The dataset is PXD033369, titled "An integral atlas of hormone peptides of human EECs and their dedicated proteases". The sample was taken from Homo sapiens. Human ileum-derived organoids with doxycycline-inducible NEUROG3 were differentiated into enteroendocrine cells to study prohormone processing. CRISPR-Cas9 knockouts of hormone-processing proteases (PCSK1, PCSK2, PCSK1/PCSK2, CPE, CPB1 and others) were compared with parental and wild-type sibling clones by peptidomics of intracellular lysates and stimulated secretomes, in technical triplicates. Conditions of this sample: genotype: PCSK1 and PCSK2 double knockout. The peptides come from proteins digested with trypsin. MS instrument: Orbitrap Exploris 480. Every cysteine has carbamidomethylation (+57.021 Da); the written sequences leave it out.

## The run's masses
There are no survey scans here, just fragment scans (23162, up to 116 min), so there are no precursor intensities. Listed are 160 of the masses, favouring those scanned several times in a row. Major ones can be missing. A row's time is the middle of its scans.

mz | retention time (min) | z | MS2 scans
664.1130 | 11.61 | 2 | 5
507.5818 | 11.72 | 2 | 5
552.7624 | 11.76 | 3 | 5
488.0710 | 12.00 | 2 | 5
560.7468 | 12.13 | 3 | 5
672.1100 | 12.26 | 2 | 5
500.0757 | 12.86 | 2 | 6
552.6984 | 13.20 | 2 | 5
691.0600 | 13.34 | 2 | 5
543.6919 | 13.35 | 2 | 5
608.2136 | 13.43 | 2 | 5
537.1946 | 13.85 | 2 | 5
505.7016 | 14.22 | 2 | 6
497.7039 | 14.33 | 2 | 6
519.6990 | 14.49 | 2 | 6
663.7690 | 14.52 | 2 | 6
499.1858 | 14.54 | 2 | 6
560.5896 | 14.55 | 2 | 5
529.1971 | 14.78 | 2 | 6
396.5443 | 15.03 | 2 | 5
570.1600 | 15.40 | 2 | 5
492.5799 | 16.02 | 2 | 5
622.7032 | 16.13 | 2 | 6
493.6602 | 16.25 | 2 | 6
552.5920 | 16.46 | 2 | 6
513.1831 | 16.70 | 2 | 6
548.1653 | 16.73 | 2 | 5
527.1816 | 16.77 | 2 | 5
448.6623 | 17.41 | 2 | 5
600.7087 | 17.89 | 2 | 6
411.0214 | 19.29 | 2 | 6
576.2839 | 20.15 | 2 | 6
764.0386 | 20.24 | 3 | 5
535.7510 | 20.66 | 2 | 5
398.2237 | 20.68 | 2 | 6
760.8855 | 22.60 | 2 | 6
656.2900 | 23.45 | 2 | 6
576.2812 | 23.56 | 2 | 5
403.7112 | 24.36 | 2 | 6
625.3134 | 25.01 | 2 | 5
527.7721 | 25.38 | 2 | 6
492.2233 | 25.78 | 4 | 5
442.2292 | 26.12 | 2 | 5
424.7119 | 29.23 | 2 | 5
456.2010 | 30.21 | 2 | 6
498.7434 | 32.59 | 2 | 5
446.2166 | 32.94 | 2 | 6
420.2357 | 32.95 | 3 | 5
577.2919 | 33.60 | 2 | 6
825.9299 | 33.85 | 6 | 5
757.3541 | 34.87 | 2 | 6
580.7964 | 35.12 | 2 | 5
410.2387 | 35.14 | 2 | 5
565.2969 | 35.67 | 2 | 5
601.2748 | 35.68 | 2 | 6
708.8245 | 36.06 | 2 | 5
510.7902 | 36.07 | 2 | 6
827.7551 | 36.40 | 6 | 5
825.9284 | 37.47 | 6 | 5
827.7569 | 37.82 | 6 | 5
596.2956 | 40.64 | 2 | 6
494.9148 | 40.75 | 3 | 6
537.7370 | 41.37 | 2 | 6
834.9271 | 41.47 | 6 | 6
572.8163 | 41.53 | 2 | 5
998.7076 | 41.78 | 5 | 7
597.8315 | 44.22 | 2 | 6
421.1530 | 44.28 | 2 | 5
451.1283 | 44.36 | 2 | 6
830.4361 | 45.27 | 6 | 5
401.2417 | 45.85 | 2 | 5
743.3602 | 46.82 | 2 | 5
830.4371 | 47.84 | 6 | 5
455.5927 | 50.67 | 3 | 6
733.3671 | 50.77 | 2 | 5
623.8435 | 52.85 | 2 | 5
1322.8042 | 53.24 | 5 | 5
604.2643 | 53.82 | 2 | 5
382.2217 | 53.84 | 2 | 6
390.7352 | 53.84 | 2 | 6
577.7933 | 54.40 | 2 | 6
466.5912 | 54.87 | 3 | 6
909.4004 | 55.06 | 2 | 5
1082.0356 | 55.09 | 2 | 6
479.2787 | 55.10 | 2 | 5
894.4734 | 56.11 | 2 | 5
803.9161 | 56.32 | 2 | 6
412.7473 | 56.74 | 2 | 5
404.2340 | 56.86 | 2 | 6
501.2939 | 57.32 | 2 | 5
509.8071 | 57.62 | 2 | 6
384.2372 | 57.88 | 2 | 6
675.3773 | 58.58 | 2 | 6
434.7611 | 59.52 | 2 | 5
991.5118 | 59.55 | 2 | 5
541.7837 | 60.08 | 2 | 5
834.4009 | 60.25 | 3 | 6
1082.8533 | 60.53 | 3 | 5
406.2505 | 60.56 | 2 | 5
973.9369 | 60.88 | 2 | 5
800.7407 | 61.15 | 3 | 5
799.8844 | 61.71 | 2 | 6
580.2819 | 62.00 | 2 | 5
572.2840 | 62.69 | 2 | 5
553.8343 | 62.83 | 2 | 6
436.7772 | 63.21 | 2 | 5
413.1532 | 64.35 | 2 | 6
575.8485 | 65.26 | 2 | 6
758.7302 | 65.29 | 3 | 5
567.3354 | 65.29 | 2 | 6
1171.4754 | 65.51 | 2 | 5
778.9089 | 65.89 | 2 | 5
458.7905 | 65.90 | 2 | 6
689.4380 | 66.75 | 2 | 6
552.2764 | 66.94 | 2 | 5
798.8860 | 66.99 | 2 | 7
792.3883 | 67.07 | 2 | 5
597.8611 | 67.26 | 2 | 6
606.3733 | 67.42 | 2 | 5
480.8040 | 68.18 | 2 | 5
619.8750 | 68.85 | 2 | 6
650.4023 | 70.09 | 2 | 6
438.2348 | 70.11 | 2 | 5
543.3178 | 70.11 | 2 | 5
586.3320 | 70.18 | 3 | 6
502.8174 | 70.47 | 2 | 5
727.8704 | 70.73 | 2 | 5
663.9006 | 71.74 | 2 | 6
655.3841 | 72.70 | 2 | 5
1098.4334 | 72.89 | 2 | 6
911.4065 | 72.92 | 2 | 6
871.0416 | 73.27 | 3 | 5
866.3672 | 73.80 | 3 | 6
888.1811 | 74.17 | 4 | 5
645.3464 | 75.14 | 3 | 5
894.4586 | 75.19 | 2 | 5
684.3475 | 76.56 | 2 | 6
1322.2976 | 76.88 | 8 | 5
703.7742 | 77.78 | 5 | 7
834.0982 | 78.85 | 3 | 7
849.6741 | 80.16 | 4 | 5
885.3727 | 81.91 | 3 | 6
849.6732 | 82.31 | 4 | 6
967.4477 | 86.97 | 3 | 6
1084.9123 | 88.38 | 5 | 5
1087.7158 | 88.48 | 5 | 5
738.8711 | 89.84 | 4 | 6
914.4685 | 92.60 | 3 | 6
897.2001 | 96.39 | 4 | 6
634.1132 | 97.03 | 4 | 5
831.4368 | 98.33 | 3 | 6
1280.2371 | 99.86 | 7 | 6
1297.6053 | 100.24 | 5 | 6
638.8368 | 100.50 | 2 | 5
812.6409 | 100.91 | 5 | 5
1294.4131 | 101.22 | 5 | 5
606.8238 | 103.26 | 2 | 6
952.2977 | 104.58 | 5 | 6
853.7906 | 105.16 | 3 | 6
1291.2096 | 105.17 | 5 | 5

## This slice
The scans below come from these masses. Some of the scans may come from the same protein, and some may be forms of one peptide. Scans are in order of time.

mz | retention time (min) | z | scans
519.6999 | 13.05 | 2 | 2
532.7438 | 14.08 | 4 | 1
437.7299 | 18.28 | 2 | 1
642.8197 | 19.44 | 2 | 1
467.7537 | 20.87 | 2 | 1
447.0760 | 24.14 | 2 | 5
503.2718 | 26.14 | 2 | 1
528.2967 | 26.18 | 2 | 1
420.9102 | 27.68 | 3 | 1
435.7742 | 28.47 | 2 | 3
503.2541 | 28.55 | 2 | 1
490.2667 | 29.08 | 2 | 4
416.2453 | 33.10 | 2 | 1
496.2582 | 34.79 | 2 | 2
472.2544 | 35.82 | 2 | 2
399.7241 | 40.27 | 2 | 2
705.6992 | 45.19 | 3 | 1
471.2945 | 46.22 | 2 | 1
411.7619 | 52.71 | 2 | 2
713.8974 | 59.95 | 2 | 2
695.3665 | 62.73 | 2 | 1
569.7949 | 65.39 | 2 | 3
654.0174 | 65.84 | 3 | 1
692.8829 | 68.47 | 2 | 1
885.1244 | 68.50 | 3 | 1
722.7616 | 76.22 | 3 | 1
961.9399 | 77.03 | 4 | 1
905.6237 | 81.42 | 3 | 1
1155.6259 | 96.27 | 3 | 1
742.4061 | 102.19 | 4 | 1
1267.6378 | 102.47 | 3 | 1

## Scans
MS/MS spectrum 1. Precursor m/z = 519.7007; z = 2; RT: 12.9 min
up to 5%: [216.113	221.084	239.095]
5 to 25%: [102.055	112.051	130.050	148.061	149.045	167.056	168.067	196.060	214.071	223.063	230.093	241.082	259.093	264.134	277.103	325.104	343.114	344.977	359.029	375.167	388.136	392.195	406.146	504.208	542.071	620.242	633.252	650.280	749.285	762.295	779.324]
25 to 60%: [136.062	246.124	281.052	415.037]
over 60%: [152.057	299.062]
Possible sequences:
  LTCEEEEE (0.99)
From: SWI/SNF-related matrix-associated actin-dependent regulator of chromatin subfamily A member 2 (SMARCA2, P51531) (or a close relative)
Assigned peaks: imm E at 102.055 | y1-H2O at 130.050 | y1 at 148.061 | y2-H2O at 259.093 | y2 at 277.103 | b3 at 375.167 | y3-H2O at 388.136 | y3 at 406.146 | b4 at 504.208 | b5 at 633.252 | b6 at 762.295

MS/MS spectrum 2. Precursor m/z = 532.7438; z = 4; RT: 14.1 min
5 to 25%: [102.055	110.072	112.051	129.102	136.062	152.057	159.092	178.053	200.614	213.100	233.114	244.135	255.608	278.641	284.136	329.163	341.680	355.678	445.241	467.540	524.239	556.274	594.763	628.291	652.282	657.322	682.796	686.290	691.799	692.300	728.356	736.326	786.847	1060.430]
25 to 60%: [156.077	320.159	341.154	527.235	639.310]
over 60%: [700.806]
Possible sequences: unassigned

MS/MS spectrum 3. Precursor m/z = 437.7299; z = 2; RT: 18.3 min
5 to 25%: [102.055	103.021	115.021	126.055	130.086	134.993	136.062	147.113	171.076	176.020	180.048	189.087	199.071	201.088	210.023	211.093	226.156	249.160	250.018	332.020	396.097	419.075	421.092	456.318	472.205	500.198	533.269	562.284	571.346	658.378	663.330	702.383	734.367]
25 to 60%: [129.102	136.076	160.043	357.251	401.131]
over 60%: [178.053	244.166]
Possible sequences:
  EGEALEVK (0.40)
From: Mitochondrial import receptor subunit TOM70 (TOMM70, O94826), if the peptide is right
Assigned peaks: a1 at 102.055 | y1-H2O at 129.102 | y1-NH3 at 130.086 | y1 at 147.113

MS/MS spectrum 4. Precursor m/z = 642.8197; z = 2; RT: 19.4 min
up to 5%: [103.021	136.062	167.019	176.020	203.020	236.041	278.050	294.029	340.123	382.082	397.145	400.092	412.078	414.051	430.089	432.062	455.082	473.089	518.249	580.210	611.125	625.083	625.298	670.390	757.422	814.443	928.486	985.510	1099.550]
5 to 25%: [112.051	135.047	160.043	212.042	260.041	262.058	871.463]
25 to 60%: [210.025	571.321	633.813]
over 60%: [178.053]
Possible sequences:
  QGGGGGGGSVPGIER (0.99)
From: Heterogeneous nuclear ribonucleoprotein M (HNRNPM, P52272)
Assigned peaks: b5-NH3 at 340.123 | b6-NH3 at 397.145 | y5 at 571.321 | precursor-H2O^2+ at 633.813 | y6 at 670.390 | y7 at 757.422 | y8 at 814.443 | y9 at 871.463 | y10 at 928.486 | y11 at 985.510 | y13 at 1099.550

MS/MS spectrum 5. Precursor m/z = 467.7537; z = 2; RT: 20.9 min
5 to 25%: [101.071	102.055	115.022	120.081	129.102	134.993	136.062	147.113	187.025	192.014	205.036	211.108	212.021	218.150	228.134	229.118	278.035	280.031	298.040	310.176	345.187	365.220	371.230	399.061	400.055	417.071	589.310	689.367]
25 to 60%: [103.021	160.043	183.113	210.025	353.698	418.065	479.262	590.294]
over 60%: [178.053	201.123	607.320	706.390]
Possible sequences:
  EVVQNFAK (0.99)
From: Coactosin-like protein (COTL1, Q14019)
Assigned peaks: imm Q at 101.071 | a1 at 102.055 | imm F at 120.081 | y1-H2O at 129.102 | y1 at 147.113 | a2 at 201.123 | b2-H2O at 211.108 | y2 at 218.150 | VQ internal at 228.134 | b2 at 229.118 | b3-H2O at 310.176 | y6-NH3^2+ at 345.187 | y6^2+ at 353.698 | y3 at 365.220 | y4 at 479.262 | y5-NH3 at 590.294 | y5 at 607.320 | y6-NH3 at 689.367 | y6 at 706.390

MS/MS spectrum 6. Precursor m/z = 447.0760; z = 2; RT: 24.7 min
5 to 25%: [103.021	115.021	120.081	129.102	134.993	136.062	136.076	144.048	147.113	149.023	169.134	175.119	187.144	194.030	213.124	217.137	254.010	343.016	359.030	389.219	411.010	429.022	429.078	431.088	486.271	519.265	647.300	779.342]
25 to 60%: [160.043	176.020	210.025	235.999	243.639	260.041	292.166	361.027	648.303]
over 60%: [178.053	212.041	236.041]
Possible sequences: none found

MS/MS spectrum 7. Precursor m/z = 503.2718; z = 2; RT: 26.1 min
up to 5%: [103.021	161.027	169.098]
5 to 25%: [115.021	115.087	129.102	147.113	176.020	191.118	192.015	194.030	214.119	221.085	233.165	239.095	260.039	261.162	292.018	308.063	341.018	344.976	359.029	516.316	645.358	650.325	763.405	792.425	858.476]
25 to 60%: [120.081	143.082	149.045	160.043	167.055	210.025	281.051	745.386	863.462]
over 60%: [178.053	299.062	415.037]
Possible sequences:
  AAAFEQLQK (0.99)
From: Mitochondrial import receptor subunit TOM70 (TOMM70, O94826)
Assigned peaks: a2 at 115.087 | imm F at 120.081 | y1-H2O at 129.102 | b2 at 143.082 | y1 at 147.113 | b3 at 214.119 | y4 at 516.316 | y5 at 645.358 | y6 at 792.425 | y7 at 863.462

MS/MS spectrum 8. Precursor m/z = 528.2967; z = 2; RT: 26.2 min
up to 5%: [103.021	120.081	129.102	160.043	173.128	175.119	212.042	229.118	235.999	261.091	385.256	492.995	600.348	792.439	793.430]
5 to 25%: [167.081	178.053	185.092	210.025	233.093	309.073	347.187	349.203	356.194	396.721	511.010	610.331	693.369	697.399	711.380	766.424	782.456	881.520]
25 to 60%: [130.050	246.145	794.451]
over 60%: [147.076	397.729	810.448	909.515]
Possible sequences:
  NPRELTVVQ (0.98)
From: Epidermal growth factor receptor kinase substrate 8-like protein 3 (EPS8L3, Q8TE67)
Assigned peaks: y1-NH3 at 130.050 | y1 at 147.076 | y2-NH3 at 229.118 | y2 at 246.145 | b6-H2O^2+ at 347.187 | b6^2+ at 356.194 | b7-H2O^2+ at 396.721 | b5 at 610.331 | b6-H2O at 693.369 | b6 at 711.380 | a7 at 782.456 | b7-H2O at 792.439 | b7 at 810.448 | a8 at 881.520 | b8 at 909.515

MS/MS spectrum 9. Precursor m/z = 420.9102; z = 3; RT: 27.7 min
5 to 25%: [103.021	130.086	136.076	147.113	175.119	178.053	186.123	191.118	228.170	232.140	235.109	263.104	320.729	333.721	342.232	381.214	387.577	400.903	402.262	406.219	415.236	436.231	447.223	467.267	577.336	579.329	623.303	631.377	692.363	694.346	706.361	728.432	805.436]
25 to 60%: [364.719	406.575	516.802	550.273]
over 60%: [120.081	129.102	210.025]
Possible sequences:
  [+43.0058]-GKVKVGVNGFGR (0.75)
From: Glyceraldehyde-3-phosphate dehydrogenase (GAPDH, P04406), if the peptide is right
Assigned peaks: imm F at 120.081 | y1 at 175.119 | y2 at 232.140 | precursor-NH3^3+ at 415.236 | y4 at 436.231 | y9^2+ at 467.267 | y10^2+ at 516.802 | y5 at 550.273 | y7 at 706.361 | y8 at 805.436

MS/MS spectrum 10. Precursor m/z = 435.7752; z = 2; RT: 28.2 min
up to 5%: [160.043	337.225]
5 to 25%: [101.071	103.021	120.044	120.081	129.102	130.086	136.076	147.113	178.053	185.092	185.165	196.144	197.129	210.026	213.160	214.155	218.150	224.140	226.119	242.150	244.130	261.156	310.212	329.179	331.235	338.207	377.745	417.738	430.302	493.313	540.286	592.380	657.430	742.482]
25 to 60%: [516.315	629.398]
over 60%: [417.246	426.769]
Possible sequences:
  QLIVGVNK (0.99)
From: Elongation factor 1-alpha 1 (EEF1A1, P68104) (or a close relative)
Assigned peaks: a1 at 101.071 | y1-H2O at 129.102 | y1-NH3 at 130.086 | y1 at 147.113 | IV-CO internal at 185.165 | IV internal at 213.160 | a2 at 214.155 | b2-H2O at 224.140 | b2 at 242.150 | y2-NH3 at 244.130 | y2 at 261.156 | b3-H2O at 337.225 | b3-NH3 at 338.207 | y4 at 417.246 | precursor-H2O^2+ at 426.769 | b5-H2O at 493.313 | y5 at 516.315 | b6-H2O at 592.380 | y6 at 629.398 | y7 at 742.482

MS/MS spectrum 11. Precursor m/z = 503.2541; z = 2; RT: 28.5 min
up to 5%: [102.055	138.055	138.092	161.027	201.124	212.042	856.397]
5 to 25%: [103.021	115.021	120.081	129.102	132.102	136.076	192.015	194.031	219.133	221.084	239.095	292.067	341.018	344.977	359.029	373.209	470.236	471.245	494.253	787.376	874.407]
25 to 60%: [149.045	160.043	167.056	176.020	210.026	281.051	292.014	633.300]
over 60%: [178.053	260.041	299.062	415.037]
Possible sequences: not identified

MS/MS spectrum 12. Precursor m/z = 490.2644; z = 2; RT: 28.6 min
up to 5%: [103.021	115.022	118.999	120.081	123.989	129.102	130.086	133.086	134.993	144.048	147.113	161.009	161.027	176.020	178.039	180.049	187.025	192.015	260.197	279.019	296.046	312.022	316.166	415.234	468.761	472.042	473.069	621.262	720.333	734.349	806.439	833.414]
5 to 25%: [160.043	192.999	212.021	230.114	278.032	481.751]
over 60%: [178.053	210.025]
Possible sequences: unidentified

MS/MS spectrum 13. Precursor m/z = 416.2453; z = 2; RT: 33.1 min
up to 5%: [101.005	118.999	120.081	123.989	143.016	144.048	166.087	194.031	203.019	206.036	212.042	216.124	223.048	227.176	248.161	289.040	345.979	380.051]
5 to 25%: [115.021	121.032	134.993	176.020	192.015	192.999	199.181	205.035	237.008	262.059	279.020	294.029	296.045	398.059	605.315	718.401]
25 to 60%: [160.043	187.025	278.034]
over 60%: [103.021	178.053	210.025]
Possible sequences:
  LLDIETK (0.30)
From: Epidermal growth factor receptor kinase substrate 8-like protein 3 (EPS8L3, Q8TE67), if the peptide is right
Assigned peaks: a2 at 199.181 | b2 at 227.176 | y2 at 248.161 | y5 at 605.315 | y6 at 718.401

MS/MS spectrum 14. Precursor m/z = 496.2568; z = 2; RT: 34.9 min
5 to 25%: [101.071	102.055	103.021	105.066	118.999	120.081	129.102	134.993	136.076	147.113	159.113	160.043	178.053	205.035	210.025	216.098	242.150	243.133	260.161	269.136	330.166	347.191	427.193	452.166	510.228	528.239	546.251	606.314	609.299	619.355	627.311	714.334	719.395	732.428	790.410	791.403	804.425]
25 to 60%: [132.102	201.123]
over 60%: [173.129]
Possible sequences:
  SLGSGGSVSQL (0.99)
From: Olfactomedin-4 (OLFM4, Q6UX06)
Assigned peaks: imm Q at 101.071 | y1 at 132.102 | a2 at 173.129 | b2 at 201.123 | SQ internal at 216.098 | y2-H2O at 242.150 | y2-NH3 at 243.133 | y2 at 260.161 | y3-NH3 at 330.166 | y3 at 347.191 | b7-H2O at 528.239 | b7 at 546.251 | b8-H2O at 627.311 | b9-H2O at 714.334 | y9 at 791.403

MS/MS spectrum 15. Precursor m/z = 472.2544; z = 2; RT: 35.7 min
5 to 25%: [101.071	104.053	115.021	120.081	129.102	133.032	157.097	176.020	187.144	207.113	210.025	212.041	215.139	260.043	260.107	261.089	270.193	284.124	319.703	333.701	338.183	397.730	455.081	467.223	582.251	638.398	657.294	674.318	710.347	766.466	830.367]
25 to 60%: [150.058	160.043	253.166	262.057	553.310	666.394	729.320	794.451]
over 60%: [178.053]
Possible sequences:
  IRPGELQM (0.95)
From: Epidermal growth factor receptor kinase substrate 8-like protein 3 (EPS8L3, Q8TE67)
Assigned peaks: imm Q at 101.071 | imm M at 104.053 | y1 at 150.058 | b2-NH3 at 253.166 | y2-H2O at 260.107 | y2-NH3 at 261.089 | b2 at 270.193 | PGE internal at 284.124 | b6^2+ at 333.701 | b7^2+ at 397.730 | b5 at 553.310 | a6 at 638.398 | y6-NH3 at 657.294 | b6 at 666.394 | y6 at 674.318 | b7 at 794.451

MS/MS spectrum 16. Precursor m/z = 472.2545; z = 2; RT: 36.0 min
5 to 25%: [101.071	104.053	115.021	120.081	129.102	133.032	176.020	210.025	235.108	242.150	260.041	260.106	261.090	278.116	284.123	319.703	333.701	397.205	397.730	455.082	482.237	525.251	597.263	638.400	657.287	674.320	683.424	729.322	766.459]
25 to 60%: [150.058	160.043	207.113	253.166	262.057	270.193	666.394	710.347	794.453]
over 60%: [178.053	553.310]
The same precursor as scan 15 and at about the same time. The peaks in common include scan 15's b2, b5, b6, b6^2+, b7, b7^2+, y1 and y6.
Possible sequences:
  IRPGELQM (0.95)
From: Epidermal growth factor receptor kinase substrate 8-like protein 3 (EPS8L3, Q8TE67)
Assigned peaks: imm Q at 101.071 | imm M at 104.053 | y1 at 150.058 | LQ internal at 242.150 | b2-NH3 at 253.166 | y2-H2O at 260.106 | y2-NH3 at 261.090 | b2 at 270.193 | y2 at 278.116 | PGE internal at 284.123 | b6^2+ at 333.701 | b7^2+ at 397.730 | b5 at 553.310 | a6 at 638.400 | y6-NH3 at 657.287 | b6 at 666.394 | y6 at 674.320 | a7 at 766.459 | b7 at 794.453

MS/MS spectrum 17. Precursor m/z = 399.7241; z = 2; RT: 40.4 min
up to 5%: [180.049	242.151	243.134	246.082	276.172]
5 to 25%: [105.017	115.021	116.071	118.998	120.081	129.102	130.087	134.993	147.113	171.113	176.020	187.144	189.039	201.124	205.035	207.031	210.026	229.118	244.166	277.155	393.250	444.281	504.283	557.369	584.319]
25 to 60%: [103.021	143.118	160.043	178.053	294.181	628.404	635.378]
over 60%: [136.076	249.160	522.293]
Possible sequences:
  TLPWGPK (0.60)
From: Vigilin (HDLBP, Q00341), if the peptide is right
Assigned peaks: y1-H2O at 129.102 | y1-NH3 at 130.087 | y1 at 147.113 | a2 at 187.144 | y2 at 244.166 | b3-H2O at 294.181 | y5 at 584.319

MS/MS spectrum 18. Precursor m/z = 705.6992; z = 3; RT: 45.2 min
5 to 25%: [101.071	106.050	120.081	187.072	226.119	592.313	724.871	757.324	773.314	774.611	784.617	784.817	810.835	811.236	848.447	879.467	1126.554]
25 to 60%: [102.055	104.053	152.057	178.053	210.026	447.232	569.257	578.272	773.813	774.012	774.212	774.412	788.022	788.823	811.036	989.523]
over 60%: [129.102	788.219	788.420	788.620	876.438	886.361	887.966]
Possible sequences:
  DNQLQEGKNVIGLQMGTNR (0.90)
From: Transgelin-2 (TAGLN2, P37802)
Assigned peaks: imm Q at 101.071 | imm E at 102.055 | imm M at 104.053 | y4 at 447.232 | y5 at 578.272 | y8 at 876.438 | y16^2+ at 879.467 | y9 at 989.523 | b10 at 1126.554

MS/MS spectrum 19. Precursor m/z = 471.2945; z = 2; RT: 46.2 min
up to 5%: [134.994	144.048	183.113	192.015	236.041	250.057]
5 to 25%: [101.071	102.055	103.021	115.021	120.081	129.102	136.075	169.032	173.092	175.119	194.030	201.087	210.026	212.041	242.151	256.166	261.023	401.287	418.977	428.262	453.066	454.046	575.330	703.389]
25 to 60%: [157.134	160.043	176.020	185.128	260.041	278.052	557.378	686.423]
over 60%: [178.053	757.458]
Possible sequences:
  ALAEGVLLR (0.99)
From: Glutathione synthetase (GSS, P48637)
Assigned peaks: imm E at 102.055 | a2 at 157.134 | y1 at 175.119 | b2 at 185.128 | b3 at 256.166 | y3 at 401.287 | y5 at 557.378 | y6 at 686.423 | y7 at 757.458

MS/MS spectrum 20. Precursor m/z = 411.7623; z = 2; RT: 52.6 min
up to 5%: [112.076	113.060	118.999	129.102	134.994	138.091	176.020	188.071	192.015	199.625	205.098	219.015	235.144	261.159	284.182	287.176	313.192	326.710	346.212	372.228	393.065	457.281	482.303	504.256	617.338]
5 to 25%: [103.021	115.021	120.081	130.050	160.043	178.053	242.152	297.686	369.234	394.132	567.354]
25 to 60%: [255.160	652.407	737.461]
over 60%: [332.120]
Possible sequences:
  QLVHVVK (0.85)
From: Androgen receptor (AR, P10275)
Assigned peaks: y1-H2O at 129.102 | b2 at 242.152 | y4 at 482.303

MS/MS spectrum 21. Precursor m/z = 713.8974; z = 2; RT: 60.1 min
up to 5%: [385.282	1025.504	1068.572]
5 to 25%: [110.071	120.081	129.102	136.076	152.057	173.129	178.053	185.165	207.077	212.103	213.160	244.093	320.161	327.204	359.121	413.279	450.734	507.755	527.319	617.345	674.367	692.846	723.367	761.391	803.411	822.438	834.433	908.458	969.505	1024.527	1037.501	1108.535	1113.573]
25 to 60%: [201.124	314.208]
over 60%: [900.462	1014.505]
Possible sequences:
  LGSTVFVANLDYK (0.80)
From: Heterogeneous nuclear ribonucleoprotein M (HNRNPM, P52272), if the peptide is right
Assigned peaks: imm F at 120.081 | y1-H2O at 129.102 | imm Y at 136.076 | y6 at 723.367 | y7 at 822.438 | y8 at 969.505 | y9 at 1068.572

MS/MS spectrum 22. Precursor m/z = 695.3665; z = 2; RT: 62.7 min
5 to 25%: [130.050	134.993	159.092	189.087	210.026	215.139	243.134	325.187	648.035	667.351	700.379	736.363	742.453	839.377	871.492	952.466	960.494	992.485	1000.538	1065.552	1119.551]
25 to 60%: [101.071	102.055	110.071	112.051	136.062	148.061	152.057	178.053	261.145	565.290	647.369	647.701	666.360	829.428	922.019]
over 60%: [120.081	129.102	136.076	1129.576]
Possible sequences:
  TSLQKALEEELE (0.99)
From: Epidermal growth factor receptor kinase substrate 8-like protein 3 (EPS8L3, Q8TE67)
Assigned peaks: imm Q at 101.071 | imm E at 102.055 | y1-H2O at 130.050 | y1 at 148.061 | b2 at 189.087 | y2-H2O at 243.134 | y2 at 261.145 | b10^2+ at 565.290 | b7 at 742.453 | b8 at 871.492 | y8 at 960.494 | b9 at 1000.538 | b10 at 1129.576

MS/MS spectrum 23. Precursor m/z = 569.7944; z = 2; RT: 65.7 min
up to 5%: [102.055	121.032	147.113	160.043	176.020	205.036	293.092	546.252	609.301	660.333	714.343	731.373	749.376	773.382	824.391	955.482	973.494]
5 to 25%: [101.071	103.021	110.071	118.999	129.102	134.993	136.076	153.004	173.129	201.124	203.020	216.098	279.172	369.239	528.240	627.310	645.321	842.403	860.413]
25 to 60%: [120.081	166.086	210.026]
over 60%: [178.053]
Relative to scan 14, the neutral mass is about 147.08 Da heavier. Recurring here: scan 14's b2 and b7. Moved by the same mass: scan 14's y1 to 279.172 (y2 here).
Possible sequences:
  SLGSGGSVSQLF (0.90)
From: Olfactomedin-4 (OLFM4, Q6UX06)
Assigned peaks: imm Q at 101.071 | imm F at 120.081 | y1 at 166.086 | a2 at 173.129 | b2 at 201.124 | y2 at 279.172 | b7-H2O at 528.240 | b7 at 546.252 | b8-H2O at 627.310 | b8 at 645.321 | b9-H2O at 714.343 | b10-H2O at 842.403 | b10 at 860.413 | b11-H2O at 955.482 | b11 at 973.494

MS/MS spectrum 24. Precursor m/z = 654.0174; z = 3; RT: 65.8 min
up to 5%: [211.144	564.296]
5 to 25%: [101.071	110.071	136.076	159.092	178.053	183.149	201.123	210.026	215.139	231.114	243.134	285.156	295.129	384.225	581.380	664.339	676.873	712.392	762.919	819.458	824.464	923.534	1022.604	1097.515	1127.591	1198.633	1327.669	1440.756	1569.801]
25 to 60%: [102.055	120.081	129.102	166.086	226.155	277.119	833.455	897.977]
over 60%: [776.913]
Possible sequences:
  PKPINVRVTTMDAELEF (0.90)
From: Ezrin (EZR, P15311) (or a close relative)
Assigned peaks: imm E at 102.055 | imm F at 120.081 | y1 at 166.086 | PI-CO internal at 183.149 | VT internal at 201.123 | PI internal at 211.144 | EL-CO internal at 215.139 | b2 at 226.155 | EL internal at 243.134 | y2-H2O at 277.119 | y2 at 295.129 | b12^2+ at 676.873 | b13^2+ at 712.392 | b14^2+ at 776.913 | b15^2+ at 833.455 | b16^2+ at 897.977

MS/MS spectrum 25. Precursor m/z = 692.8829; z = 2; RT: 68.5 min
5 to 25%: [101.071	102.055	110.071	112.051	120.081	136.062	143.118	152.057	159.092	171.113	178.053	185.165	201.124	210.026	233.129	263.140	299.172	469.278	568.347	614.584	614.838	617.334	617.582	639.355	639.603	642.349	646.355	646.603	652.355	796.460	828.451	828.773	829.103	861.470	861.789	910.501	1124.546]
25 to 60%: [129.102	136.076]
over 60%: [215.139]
Possible sequences:
  VAAGVAVLDNPYPV (0.99)
From: Glutathione synthetase (GSS, P48637)
Assigned peaks: imm Y at 136.076 | a2 at 143.118 | b2 at 171.113 | y2 at 215.139 | b4 at 299.172 | b6 at 469.278 | b7 at 568.347 | b9 at 796.460 | b10 at 910.501

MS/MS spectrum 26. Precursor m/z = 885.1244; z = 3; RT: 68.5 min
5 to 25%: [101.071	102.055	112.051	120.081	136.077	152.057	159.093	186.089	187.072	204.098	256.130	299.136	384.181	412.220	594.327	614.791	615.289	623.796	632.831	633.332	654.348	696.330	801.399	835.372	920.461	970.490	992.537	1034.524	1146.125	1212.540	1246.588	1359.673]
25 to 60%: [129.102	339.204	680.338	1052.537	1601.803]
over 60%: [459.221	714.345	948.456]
Possible sequences:
  NEAGRSGYIPSNILEPLQPGTPGTQG (0.90)
From: Epidermal growth factor receptor kinase substrate 8-like protein 3 (EPS8L3, Q8TE67)
Assigned peaks: imm Q at 101.071 | imm E at 102.055 | imm Y at 136.077 | y2-H2O at 186.089 | y2-NH3 at 187.072 | y2 at 204.098 | PGT internal at 256.130 | b6-H2O^2+ at 299.136 | PLQ internal at 339.204 | IPSN internal at 412.220 | y5 at 459.221 | PLQPGT internal at 594.327 | b12-H2O^2+ at 614.791 | b6 at 615.289 | b12^2+ at 623.796 | PSNILE internal at 654.348 | b13^2+ at 680.338 | y8-H2O at 696.330 | y8 at 714.345 | b15^2+ at 801.399 | b8 at 835.372 | a9 at 920.461 | b9 at 948.456 | b18^2+ at 970.490 | y11-H2O at 1034.524 | y11 at 1052.537 | b12 at 1246.588 | b13 at 1359.673 | b15 at 1601.803

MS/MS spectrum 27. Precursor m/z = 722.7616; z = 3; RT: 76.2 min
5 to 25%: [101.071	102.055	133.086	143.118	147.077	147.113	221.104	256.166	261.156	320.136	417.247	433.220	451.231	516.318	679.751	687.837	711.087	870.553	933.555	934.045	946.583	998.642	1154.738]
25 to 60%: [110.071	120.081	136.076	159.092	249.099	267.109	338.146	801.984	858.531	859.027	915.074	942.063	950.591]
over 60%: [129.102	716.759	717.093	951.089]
Against scan 10, this peptide measures about 1295.73 Da heavier. Recurring here: scan 10's y1, y2, y4 and y5.
Possible sequences:
  EHALLAYTLGVKQLIVGVNK (0.99)
From: Elongation factor 1-alpha 1 (EEF1A1, P68104) (or a close relative)
Assigned peaks: imm Q at 101.071 | a1 at 102.055 | imm H at 110.071 | y1-H2O at 129.102 | imm Y at 136.076 | y1 at 147.113 | b2-H2O at 249.099 | VGV internal at 256.166 | y2 at 261.156 | b2 at 267.109 | b3-H2O at 320.136 | b3 at 338.146 | y4 at 417.247 | b4-H2O at 433.220 | b4 at 451.231 | y5 at 516.318 | y19^3+ at 679.751 | precursor-H2O^3+ at 716.759 | precursor-NH3^3+ at 717.093 | y15^2+ at 801.984 | y16^2+ at 858.531 | y16^2+ isotope at 859.027 | y8 at 870.553 | y17^2+ at 915.074 | y18-NH3^2+ at 942.063 | y18^2+ at 950.591 | y18^2+ isotope at 951.089 | y9 at 998.642 | y11 at 1154.738

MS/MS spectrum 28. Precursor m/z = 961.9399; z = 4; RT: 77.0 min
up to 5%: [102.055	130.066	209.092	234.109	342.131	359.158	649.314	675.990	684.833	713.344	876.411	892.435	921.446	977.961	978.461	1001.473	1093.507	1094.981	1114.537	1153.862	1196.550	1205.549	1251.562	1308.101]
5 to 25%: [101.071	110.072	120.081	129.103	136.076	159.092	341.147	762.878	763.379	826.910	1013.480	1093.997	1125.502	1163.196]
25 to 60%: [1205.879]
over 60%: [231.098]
Possible sequences:
  MRECISVHVGQAGVQMGNACWELYCLEHGIQPD (0.90)
From: Tubulin alpha-4A chain (TUBA4A, P68366)
Assigned peaks: imm Q at 101.071 | imm E at 102.055 | imm H at 110.072 | imm Y at 136.076 | imm W at 159.092 | y2 at 231.098 | y3-H2O at 341.147 | y3-NH3 at 342.131 | y3 at 359.158 | b11^2+ at 649.314 | b19^3+ at 675.990 | b12^2+ at 684.833 | b13^2+ at 713.344 | b14^2+ at 762.878 | b14^2+ isotope at 763.379 | b15^2+ at 826.910 | b7 at 876.411 | b16^2+ at 892.435 | b18^2+ at 977.961 | b18^2+ isotope at 978.461 | b8 at 1013.480 | b31^3+ at 1205.549

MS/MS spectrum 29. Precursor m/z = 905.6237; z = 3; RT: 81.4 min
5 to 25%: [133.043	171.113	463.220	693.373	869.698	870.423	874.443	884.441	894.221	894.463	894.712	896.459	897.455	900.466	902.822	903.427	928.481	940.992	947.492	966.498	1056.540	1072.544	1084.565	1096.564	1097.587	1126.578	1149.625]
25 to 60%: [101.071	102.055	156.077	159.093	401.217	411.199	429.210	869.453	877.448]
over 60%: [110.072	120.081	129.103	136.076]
Possible sequences: unknown

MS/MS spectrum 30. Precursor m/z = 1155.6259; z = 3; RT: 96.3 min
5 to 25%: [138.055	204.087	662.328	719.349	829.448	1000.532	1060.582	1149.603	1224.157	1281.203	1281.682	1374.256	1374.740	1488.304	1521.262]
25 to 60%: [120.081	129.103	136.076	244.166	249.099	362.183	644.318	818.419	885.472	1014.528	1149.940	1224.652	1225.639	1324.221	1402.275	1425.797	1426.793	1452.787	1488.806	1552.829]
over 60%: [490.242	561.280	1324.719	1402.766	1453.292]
Possible sequences:
  [-17.0265]-QHLQATGVSLGGVDLTVRVLTTGYWPTQSATPK (0.90)
From: Cullin-3 (CUL3, Q13618)
Assigned peaks: y1-H2O at 129.103 | imm Y at 136.076 | y2 at 244.166 | b2 at 249.099 | b3 at 362.183 | b4 at 490.242 | b5 at 561.280 | b6-H2O at 644.318 | b6 at 662.328 | b7 at 719.349 | b8 at 818.419 | y8 at 829.448 | b10-H2O at 1000.532 | precursor-H2O^3+ at 1149.603 | precursor-NH3^3+ at 1149.940 | y23^2+ at 1224.157 | y23^2+ isotope at 1224.652 | y25^2+ at 1324.221 | y25^2+ isotope at 1324.719 | y27^2+ at 1402.275 | y27^2+ isotope at 1402.766 | y28^2+ at 1452.787 | y28^2+ isotope at 1453.292 | y29^2+ at 1488.304 | y29^2+ isotope at 1488.806

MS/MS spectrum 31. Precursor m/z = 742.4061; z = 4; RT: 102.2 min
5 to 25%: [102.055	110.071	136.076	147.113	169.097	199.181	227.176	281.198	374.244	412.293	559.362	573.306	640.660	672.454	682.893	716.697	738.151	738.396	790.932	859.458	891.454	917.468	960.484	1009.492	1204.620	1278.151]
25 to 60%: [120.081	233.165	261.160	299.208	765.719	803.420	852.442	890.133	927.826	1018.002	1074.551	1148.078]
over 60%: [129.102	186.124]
Possible sequences:
  GKILFIFIDSDHTDNQRILEFFGLK (0.99)
From: Protein disulfide-isomerase (P4HB, P07237)
Assigned peaks: imm E at 102.055 | imm H at 110.071 | imm F at 120.081 | y1-H2O at 129.102 | y1 at 147.113 | b2-NH3 at 169.097 | b2 at 186.124 | IL-CO internal at 199.181 | IL internal at 227.176 | LF-CO internal at 233.165 | LF internal at 261.160 | b3-H2O at 281.198 | b3 at 299.208 | ILF internal at 374.244 | b4 at 412.293 | b5 at 559.362 | y14^3+ at 573.306 | y16^3+ at 640.660 | b6 at 672.454 | y11^2+ at 682.893 | y18^3+ at 716.697 | precursor-NH3^4+ at 738.151 | precursor-NH3^4+ isotope at 738.396 | y19^3+ at 765.719 | y13^2+ at 790.932 | y20^3+ at 803.420 | y21^3+ at 852.442 | y14^2+ at 859.458 | y22^3+ at 890.133 | y23^3+ at 927.826 | y16^2+ at 960.484 | y17-NH3^2+ at 1009.492 | y17^2+ at 1018.002 | y18^2+ at 1074.551 | y19^2+ at 1148.078 | y20^2+ at 1204.620 | y21^2+ at 1278.151

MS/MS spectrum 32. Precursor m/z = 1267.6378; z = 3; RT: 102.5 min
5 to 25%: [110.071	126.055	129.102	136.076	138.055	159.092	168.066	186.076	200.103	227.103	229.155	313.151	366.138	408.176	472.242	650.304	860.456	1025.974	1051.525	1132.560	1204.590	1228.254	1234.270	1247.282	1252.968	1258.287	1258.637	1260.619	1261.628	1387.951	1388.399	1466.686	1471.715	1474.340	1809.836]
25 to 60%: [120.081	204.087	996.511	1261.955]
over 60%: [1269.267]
Possible sequences: unassigned

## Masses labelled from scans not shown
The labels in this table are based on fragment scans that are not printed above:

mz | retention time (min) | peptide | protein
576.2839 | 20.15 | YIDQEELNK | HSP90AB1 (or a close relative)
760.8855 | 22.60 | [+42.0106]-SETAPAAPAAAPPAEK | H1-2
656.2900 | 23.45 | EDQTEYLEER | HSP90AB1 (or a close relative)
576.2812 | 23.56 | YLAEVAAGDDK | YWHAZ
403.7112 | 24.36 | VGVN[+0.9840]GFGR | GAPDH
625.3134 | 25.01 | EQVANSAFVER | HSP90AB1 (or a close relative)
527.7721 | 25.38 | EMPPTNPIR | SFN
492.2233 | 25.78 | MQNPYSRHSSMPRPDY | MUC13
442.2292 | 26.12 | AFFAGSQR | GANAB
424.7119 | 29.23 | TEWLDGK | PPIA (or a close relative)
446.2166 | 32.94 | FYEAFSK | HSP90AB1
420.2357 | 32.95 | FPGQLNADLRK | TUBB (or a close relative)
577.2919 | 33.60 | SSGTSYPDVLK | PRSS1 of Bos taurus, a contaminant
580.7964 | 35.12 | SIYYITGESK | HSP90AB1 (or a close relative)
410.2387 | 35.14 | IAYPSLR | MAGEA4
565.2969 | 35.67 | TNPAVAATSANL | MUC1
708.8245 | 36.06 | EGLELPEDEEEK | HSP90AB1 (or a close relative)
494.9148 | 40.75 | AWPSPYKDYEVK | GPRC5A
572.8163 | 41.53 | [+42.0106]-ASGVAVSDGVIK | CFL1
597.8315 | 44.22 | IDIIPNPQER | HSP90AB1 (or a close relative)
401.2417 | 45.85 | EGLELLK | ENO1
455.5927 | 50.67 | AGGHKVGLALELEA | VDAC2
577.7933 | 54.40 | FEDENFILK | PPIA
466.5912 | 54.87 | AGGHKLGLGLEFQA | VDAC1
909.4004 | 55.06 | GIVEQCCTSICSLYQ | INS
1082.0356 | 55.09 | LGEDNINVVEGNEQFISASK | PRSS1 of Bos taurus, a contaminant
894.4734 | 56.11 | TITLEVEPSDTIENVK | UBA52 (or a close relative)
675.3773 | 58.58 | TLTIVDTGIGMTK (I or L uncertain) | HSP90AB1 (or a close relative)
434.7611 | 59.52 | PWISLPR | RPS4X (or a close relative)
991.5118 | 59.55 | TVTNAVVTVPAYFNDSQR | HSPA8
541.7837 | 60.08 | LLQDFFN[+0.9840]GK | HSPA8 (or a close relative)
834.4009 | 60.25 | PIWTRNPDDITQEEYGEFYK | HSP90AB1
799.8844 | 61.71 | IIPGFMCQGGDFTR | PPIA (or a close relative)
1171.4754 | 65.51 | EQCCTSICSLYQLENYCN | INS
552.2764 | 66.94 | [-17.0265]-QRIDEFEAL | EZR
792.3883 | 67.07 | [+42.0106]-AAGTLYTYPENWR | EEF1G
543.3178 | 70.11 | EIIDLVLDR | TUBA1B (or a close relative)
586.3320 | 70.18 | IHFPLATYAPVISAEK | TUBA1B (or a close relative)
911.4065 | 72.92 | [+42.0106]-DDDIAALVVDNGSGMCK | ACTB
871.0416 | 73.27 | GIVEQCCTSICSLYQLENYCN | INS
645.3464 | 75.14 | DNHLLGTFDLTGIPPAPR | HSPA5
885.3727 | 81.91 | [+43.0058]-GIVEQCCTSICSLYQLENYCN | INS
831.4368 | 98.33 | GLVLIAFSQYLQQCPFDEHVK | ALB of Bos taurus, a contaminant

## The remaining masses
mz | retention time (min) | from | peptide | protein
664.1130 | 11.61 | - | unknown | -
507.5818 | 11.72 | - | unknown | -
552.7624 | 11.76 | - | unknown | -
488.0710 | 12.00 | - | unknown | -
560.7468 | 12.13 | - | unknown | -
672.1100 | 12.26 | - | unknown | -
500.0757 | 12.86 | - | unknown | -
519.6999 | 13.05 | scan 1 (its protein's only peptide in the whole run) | LTCEEEEE | SMARCA2 (or a close relative) (rests on one peptide)
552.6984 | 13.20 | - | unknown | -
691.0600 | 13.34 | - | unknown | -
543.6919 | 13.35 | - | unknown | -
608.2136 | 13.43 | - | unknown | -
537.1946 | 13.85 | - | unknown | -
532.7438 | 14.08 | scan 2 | unknown | -
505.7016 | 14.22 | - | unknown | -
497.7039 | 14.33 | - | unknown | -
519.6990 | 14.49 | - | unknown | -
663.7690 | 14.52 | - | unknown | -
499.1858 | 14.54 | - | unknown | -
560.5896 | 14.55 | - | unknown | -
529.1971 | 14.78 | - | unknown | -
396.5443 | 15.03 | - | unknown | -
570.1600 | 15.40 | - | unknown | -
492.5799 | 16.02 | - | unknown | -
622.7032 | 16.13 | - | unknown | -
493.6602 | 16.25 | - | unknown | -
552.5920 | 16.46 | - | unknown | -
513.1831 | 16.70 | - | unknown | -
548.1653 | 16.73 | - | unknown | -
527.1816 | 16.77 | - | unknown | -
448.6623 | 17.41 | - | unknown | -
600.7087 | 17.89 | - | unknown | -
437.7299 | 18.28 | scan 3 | EGEALEVK (only a guess) | TOMM70, if the peptide is right
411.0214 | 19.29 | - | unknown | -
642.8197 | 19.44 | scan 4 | QGGGGGGGSVPGIER | HNRNPM
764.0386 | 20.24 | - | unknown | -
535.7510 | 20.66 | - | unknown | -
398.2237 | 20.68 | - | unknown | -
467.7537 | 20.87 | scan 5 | EVVQNFAK | COTL1
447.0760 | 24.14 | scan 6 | unknown | -
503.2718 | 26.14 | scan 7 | AAAFEQLQK | TOMM70
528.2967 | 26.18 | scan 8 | NPRELTVVQ | EPS8L3
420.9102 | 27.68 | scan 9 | [+43.0058]-GKVKVGVNGFGR (uncertain) | GAPDH, if the peptide is right
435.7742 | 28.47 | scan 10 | QLIVGVNK | EEF1A1 (or a close relative)
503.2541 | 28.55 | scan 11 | unknown | -
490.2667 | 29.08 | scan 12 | unknown | -
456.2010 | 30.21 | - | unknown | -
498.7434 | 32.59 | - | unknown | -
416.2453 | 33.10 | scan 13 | LLDIETK (only a guess) | EPS8L3, if the peptide is right
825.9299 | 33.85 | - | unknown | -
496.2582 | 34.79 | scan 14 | SLGSGGSVSQL | OLFM4
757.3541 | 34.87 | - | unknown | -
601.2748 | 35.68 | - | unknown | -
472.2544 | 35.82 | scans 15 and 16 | IRPGELQM | EPS8L3
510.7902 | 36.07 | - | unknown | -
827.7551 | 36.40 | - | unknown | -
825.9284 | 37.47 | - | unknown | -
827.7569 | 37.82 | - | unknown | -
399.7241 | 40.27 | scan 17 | TLPWGPK (uncertain) | HDLBP, if the peptide is right
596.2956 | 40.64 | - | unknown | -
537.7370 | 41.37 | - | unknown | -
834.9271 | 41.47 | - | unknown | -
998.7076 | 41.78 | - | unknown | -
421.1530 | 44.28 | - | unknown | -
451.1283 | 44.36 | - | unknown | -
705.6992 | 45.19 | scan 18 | DNQLQEGKNVIGLQMGTNR | TAGLN2
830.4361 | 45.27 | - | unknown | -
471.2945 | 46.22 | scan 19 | ALAEGVLLR | GSS
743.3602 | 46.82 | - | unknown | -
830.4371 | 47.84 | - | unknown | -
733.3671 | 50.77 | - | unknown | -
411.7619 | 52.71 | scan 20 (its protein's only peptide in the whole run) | QLVHVVK | AR (rests on one peptide)
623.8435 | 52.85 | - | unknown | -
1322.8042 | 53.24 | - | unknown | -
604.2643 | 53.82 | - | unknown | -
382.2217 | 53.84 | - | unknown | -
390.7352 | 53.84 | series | probably an ethoxylated polymer, one of a series 44.026 Da apart in neutral mass | -
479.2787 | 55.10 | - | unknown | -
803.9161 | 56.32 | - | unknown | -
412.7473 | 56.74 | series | probably an ethoxylated polymer, one of a series 44.026 Da apart in neutral mass | -
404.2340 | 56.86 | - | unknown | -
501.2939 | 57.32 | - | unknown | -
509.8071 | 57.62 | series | probably an ethoxylated polymer, one of a series 44.026 Da apart in neutral mass | -
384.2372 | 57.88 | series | probably an ethoxylated polymer, one of a series 44.026 Da apart in neutral mass | -
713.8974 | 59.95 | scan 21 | LGSTVFVANLDYK (uncertain) | HNRNPM, if the peptide is right
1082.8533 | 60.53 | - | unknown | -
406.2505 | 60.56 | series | probably an ethoxylated polymer, one of a series 44.026 Da apart in neutral mass | -
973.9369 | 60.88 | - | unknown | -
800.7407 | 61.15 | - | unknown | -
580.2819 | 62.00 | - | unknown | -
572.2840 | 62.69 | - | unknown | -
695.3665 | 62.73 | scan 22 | TSLQKALEEELE | EPS8L3
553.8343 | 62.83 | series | probably an ethoxylated polymer, one of a series 44.026 Da apart in neutral mass | -
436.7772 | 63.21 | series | probably an ethoxylated polymer, one of a series 44.026 Da apart in neutral mass | -
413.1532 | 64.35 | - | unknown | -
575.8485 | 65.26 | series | probably an ethoxylated polymer, one of a series 44.026 Da apart in neutral mass | -
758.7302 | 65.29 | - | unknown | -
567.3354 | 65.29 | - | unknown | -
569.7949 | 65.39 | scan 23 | SLGSGGSVSQLF | OLFM4
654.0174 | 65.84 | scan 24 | PKPINVRVTTMDAELEF | EZR (or a close relative)
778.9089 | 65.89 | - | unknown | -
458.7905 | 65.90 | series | probably an ethoxylated polymer, one of a series 44.026 Da apart in neutral mass | -
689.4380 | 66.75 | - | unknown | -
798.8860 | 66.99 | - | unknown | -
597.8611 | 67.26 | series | probably an ethoxylated polymer, one of a series 44.026 Da apart in neutral mass | -
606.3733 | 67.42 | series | probably an ethoxylated polymer, one of a series 44.026 Da apart in neutral mass | -
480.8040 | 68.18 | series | probably an ethoxylated polymer, one of a series 44.026 Da apart in neutral mass | -
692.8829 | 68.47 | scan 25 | VAAGVAVLDNPYPV | GSS
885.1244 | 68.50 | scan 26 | NEAGRSGYIPSNILEPLQPGTPGTQG | EPS8L3
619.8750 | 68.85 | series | probably an ethoxylated polymer, one of a series 44.026 Da apart in neutral mass | -
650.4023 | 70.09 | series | probably an ethoxylated polymer, one of a series 44.026 Da apart in neutral mass | -
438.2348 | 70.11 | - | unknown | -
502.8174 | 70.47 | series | probably an ethoxylated polymer, one of a series 44.026 Da apart in neutral mass | -
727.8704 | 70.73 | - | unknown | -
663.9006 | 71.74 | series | probably an ethoxylated polymer, one of a series 44.026 Da apart in neutral mass | -
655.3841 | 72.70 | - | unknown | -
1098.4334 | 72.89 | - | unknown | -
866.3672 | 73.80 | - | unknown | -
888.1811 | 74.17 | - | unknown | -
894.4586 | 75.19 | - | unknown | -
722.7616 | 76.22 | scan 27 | EHALLAYTLGVKQLIVGVNK | EEF1A1 (or a close relative)
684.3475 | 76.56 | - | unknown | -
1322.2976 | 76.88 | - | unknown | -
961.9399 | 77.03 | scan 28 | MRECISVHVGQAGVQMGNACWELYCLEHGIQPD | TUBA4A
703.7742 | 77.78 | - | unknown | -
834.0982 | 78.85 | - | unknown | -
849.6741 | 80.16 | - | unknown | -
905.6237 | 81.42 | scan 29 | unknown | -
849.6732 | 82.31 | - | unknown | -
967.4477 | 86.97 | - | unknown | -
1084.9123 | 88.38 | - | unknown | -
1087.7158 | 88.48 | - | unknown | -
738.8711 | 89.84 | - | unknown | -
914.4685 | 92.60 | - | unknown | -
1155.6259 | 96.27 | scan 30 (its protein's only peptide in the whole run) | [-17.0265]-QHLQATGVSLGGVDLTVRVLTTGYWPTQSATPK | CUL3 (rests on one peptide)
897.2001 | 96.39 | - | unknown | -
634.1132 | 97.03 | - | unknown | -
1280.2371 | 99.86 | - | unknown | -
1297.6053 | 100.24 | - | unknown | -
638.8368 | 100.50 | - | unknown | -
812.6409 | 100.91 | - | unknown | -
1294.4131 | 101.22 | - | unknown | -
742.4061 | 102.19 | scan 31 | GKILFIFIDSDHTDNQRILEFFGLK | P4HB
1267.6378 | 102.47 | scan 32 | unknown | -
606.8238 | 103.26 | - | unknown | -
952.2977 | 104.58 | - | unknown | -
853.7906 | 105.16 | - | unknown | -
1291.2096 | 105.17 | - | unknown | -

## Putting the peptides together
- Scans 8, 15, 16, 22 and 26: 4 peptides of Epidermal growth factor receptor kinase substrate 8-like protein 3 (EPS8L3, Q8TE67). These scans cover residues 141-152, 465-473, 491-516 and 562-569 of its 593 residues. Scan 13 may belong here too.
- Scans 10 and 27: 2 peptides of Elongation factor 1-alpha 1 (EEF1A1, P68104). These scans cover residues 135-154 of its 462 residues. Each could also come from a close relative.
- Scans 14 and 23: 2 peptides of Olfactomedin-4 (OLFM4, Q6UX06). These scans cover residues 59-70 of its 510 residues.
- Scans 19 and 25: 2 peptides of Glutathione synthetase (GSS, P48637). These scans cover residues 26-34 and 461-474 of its 474 residues.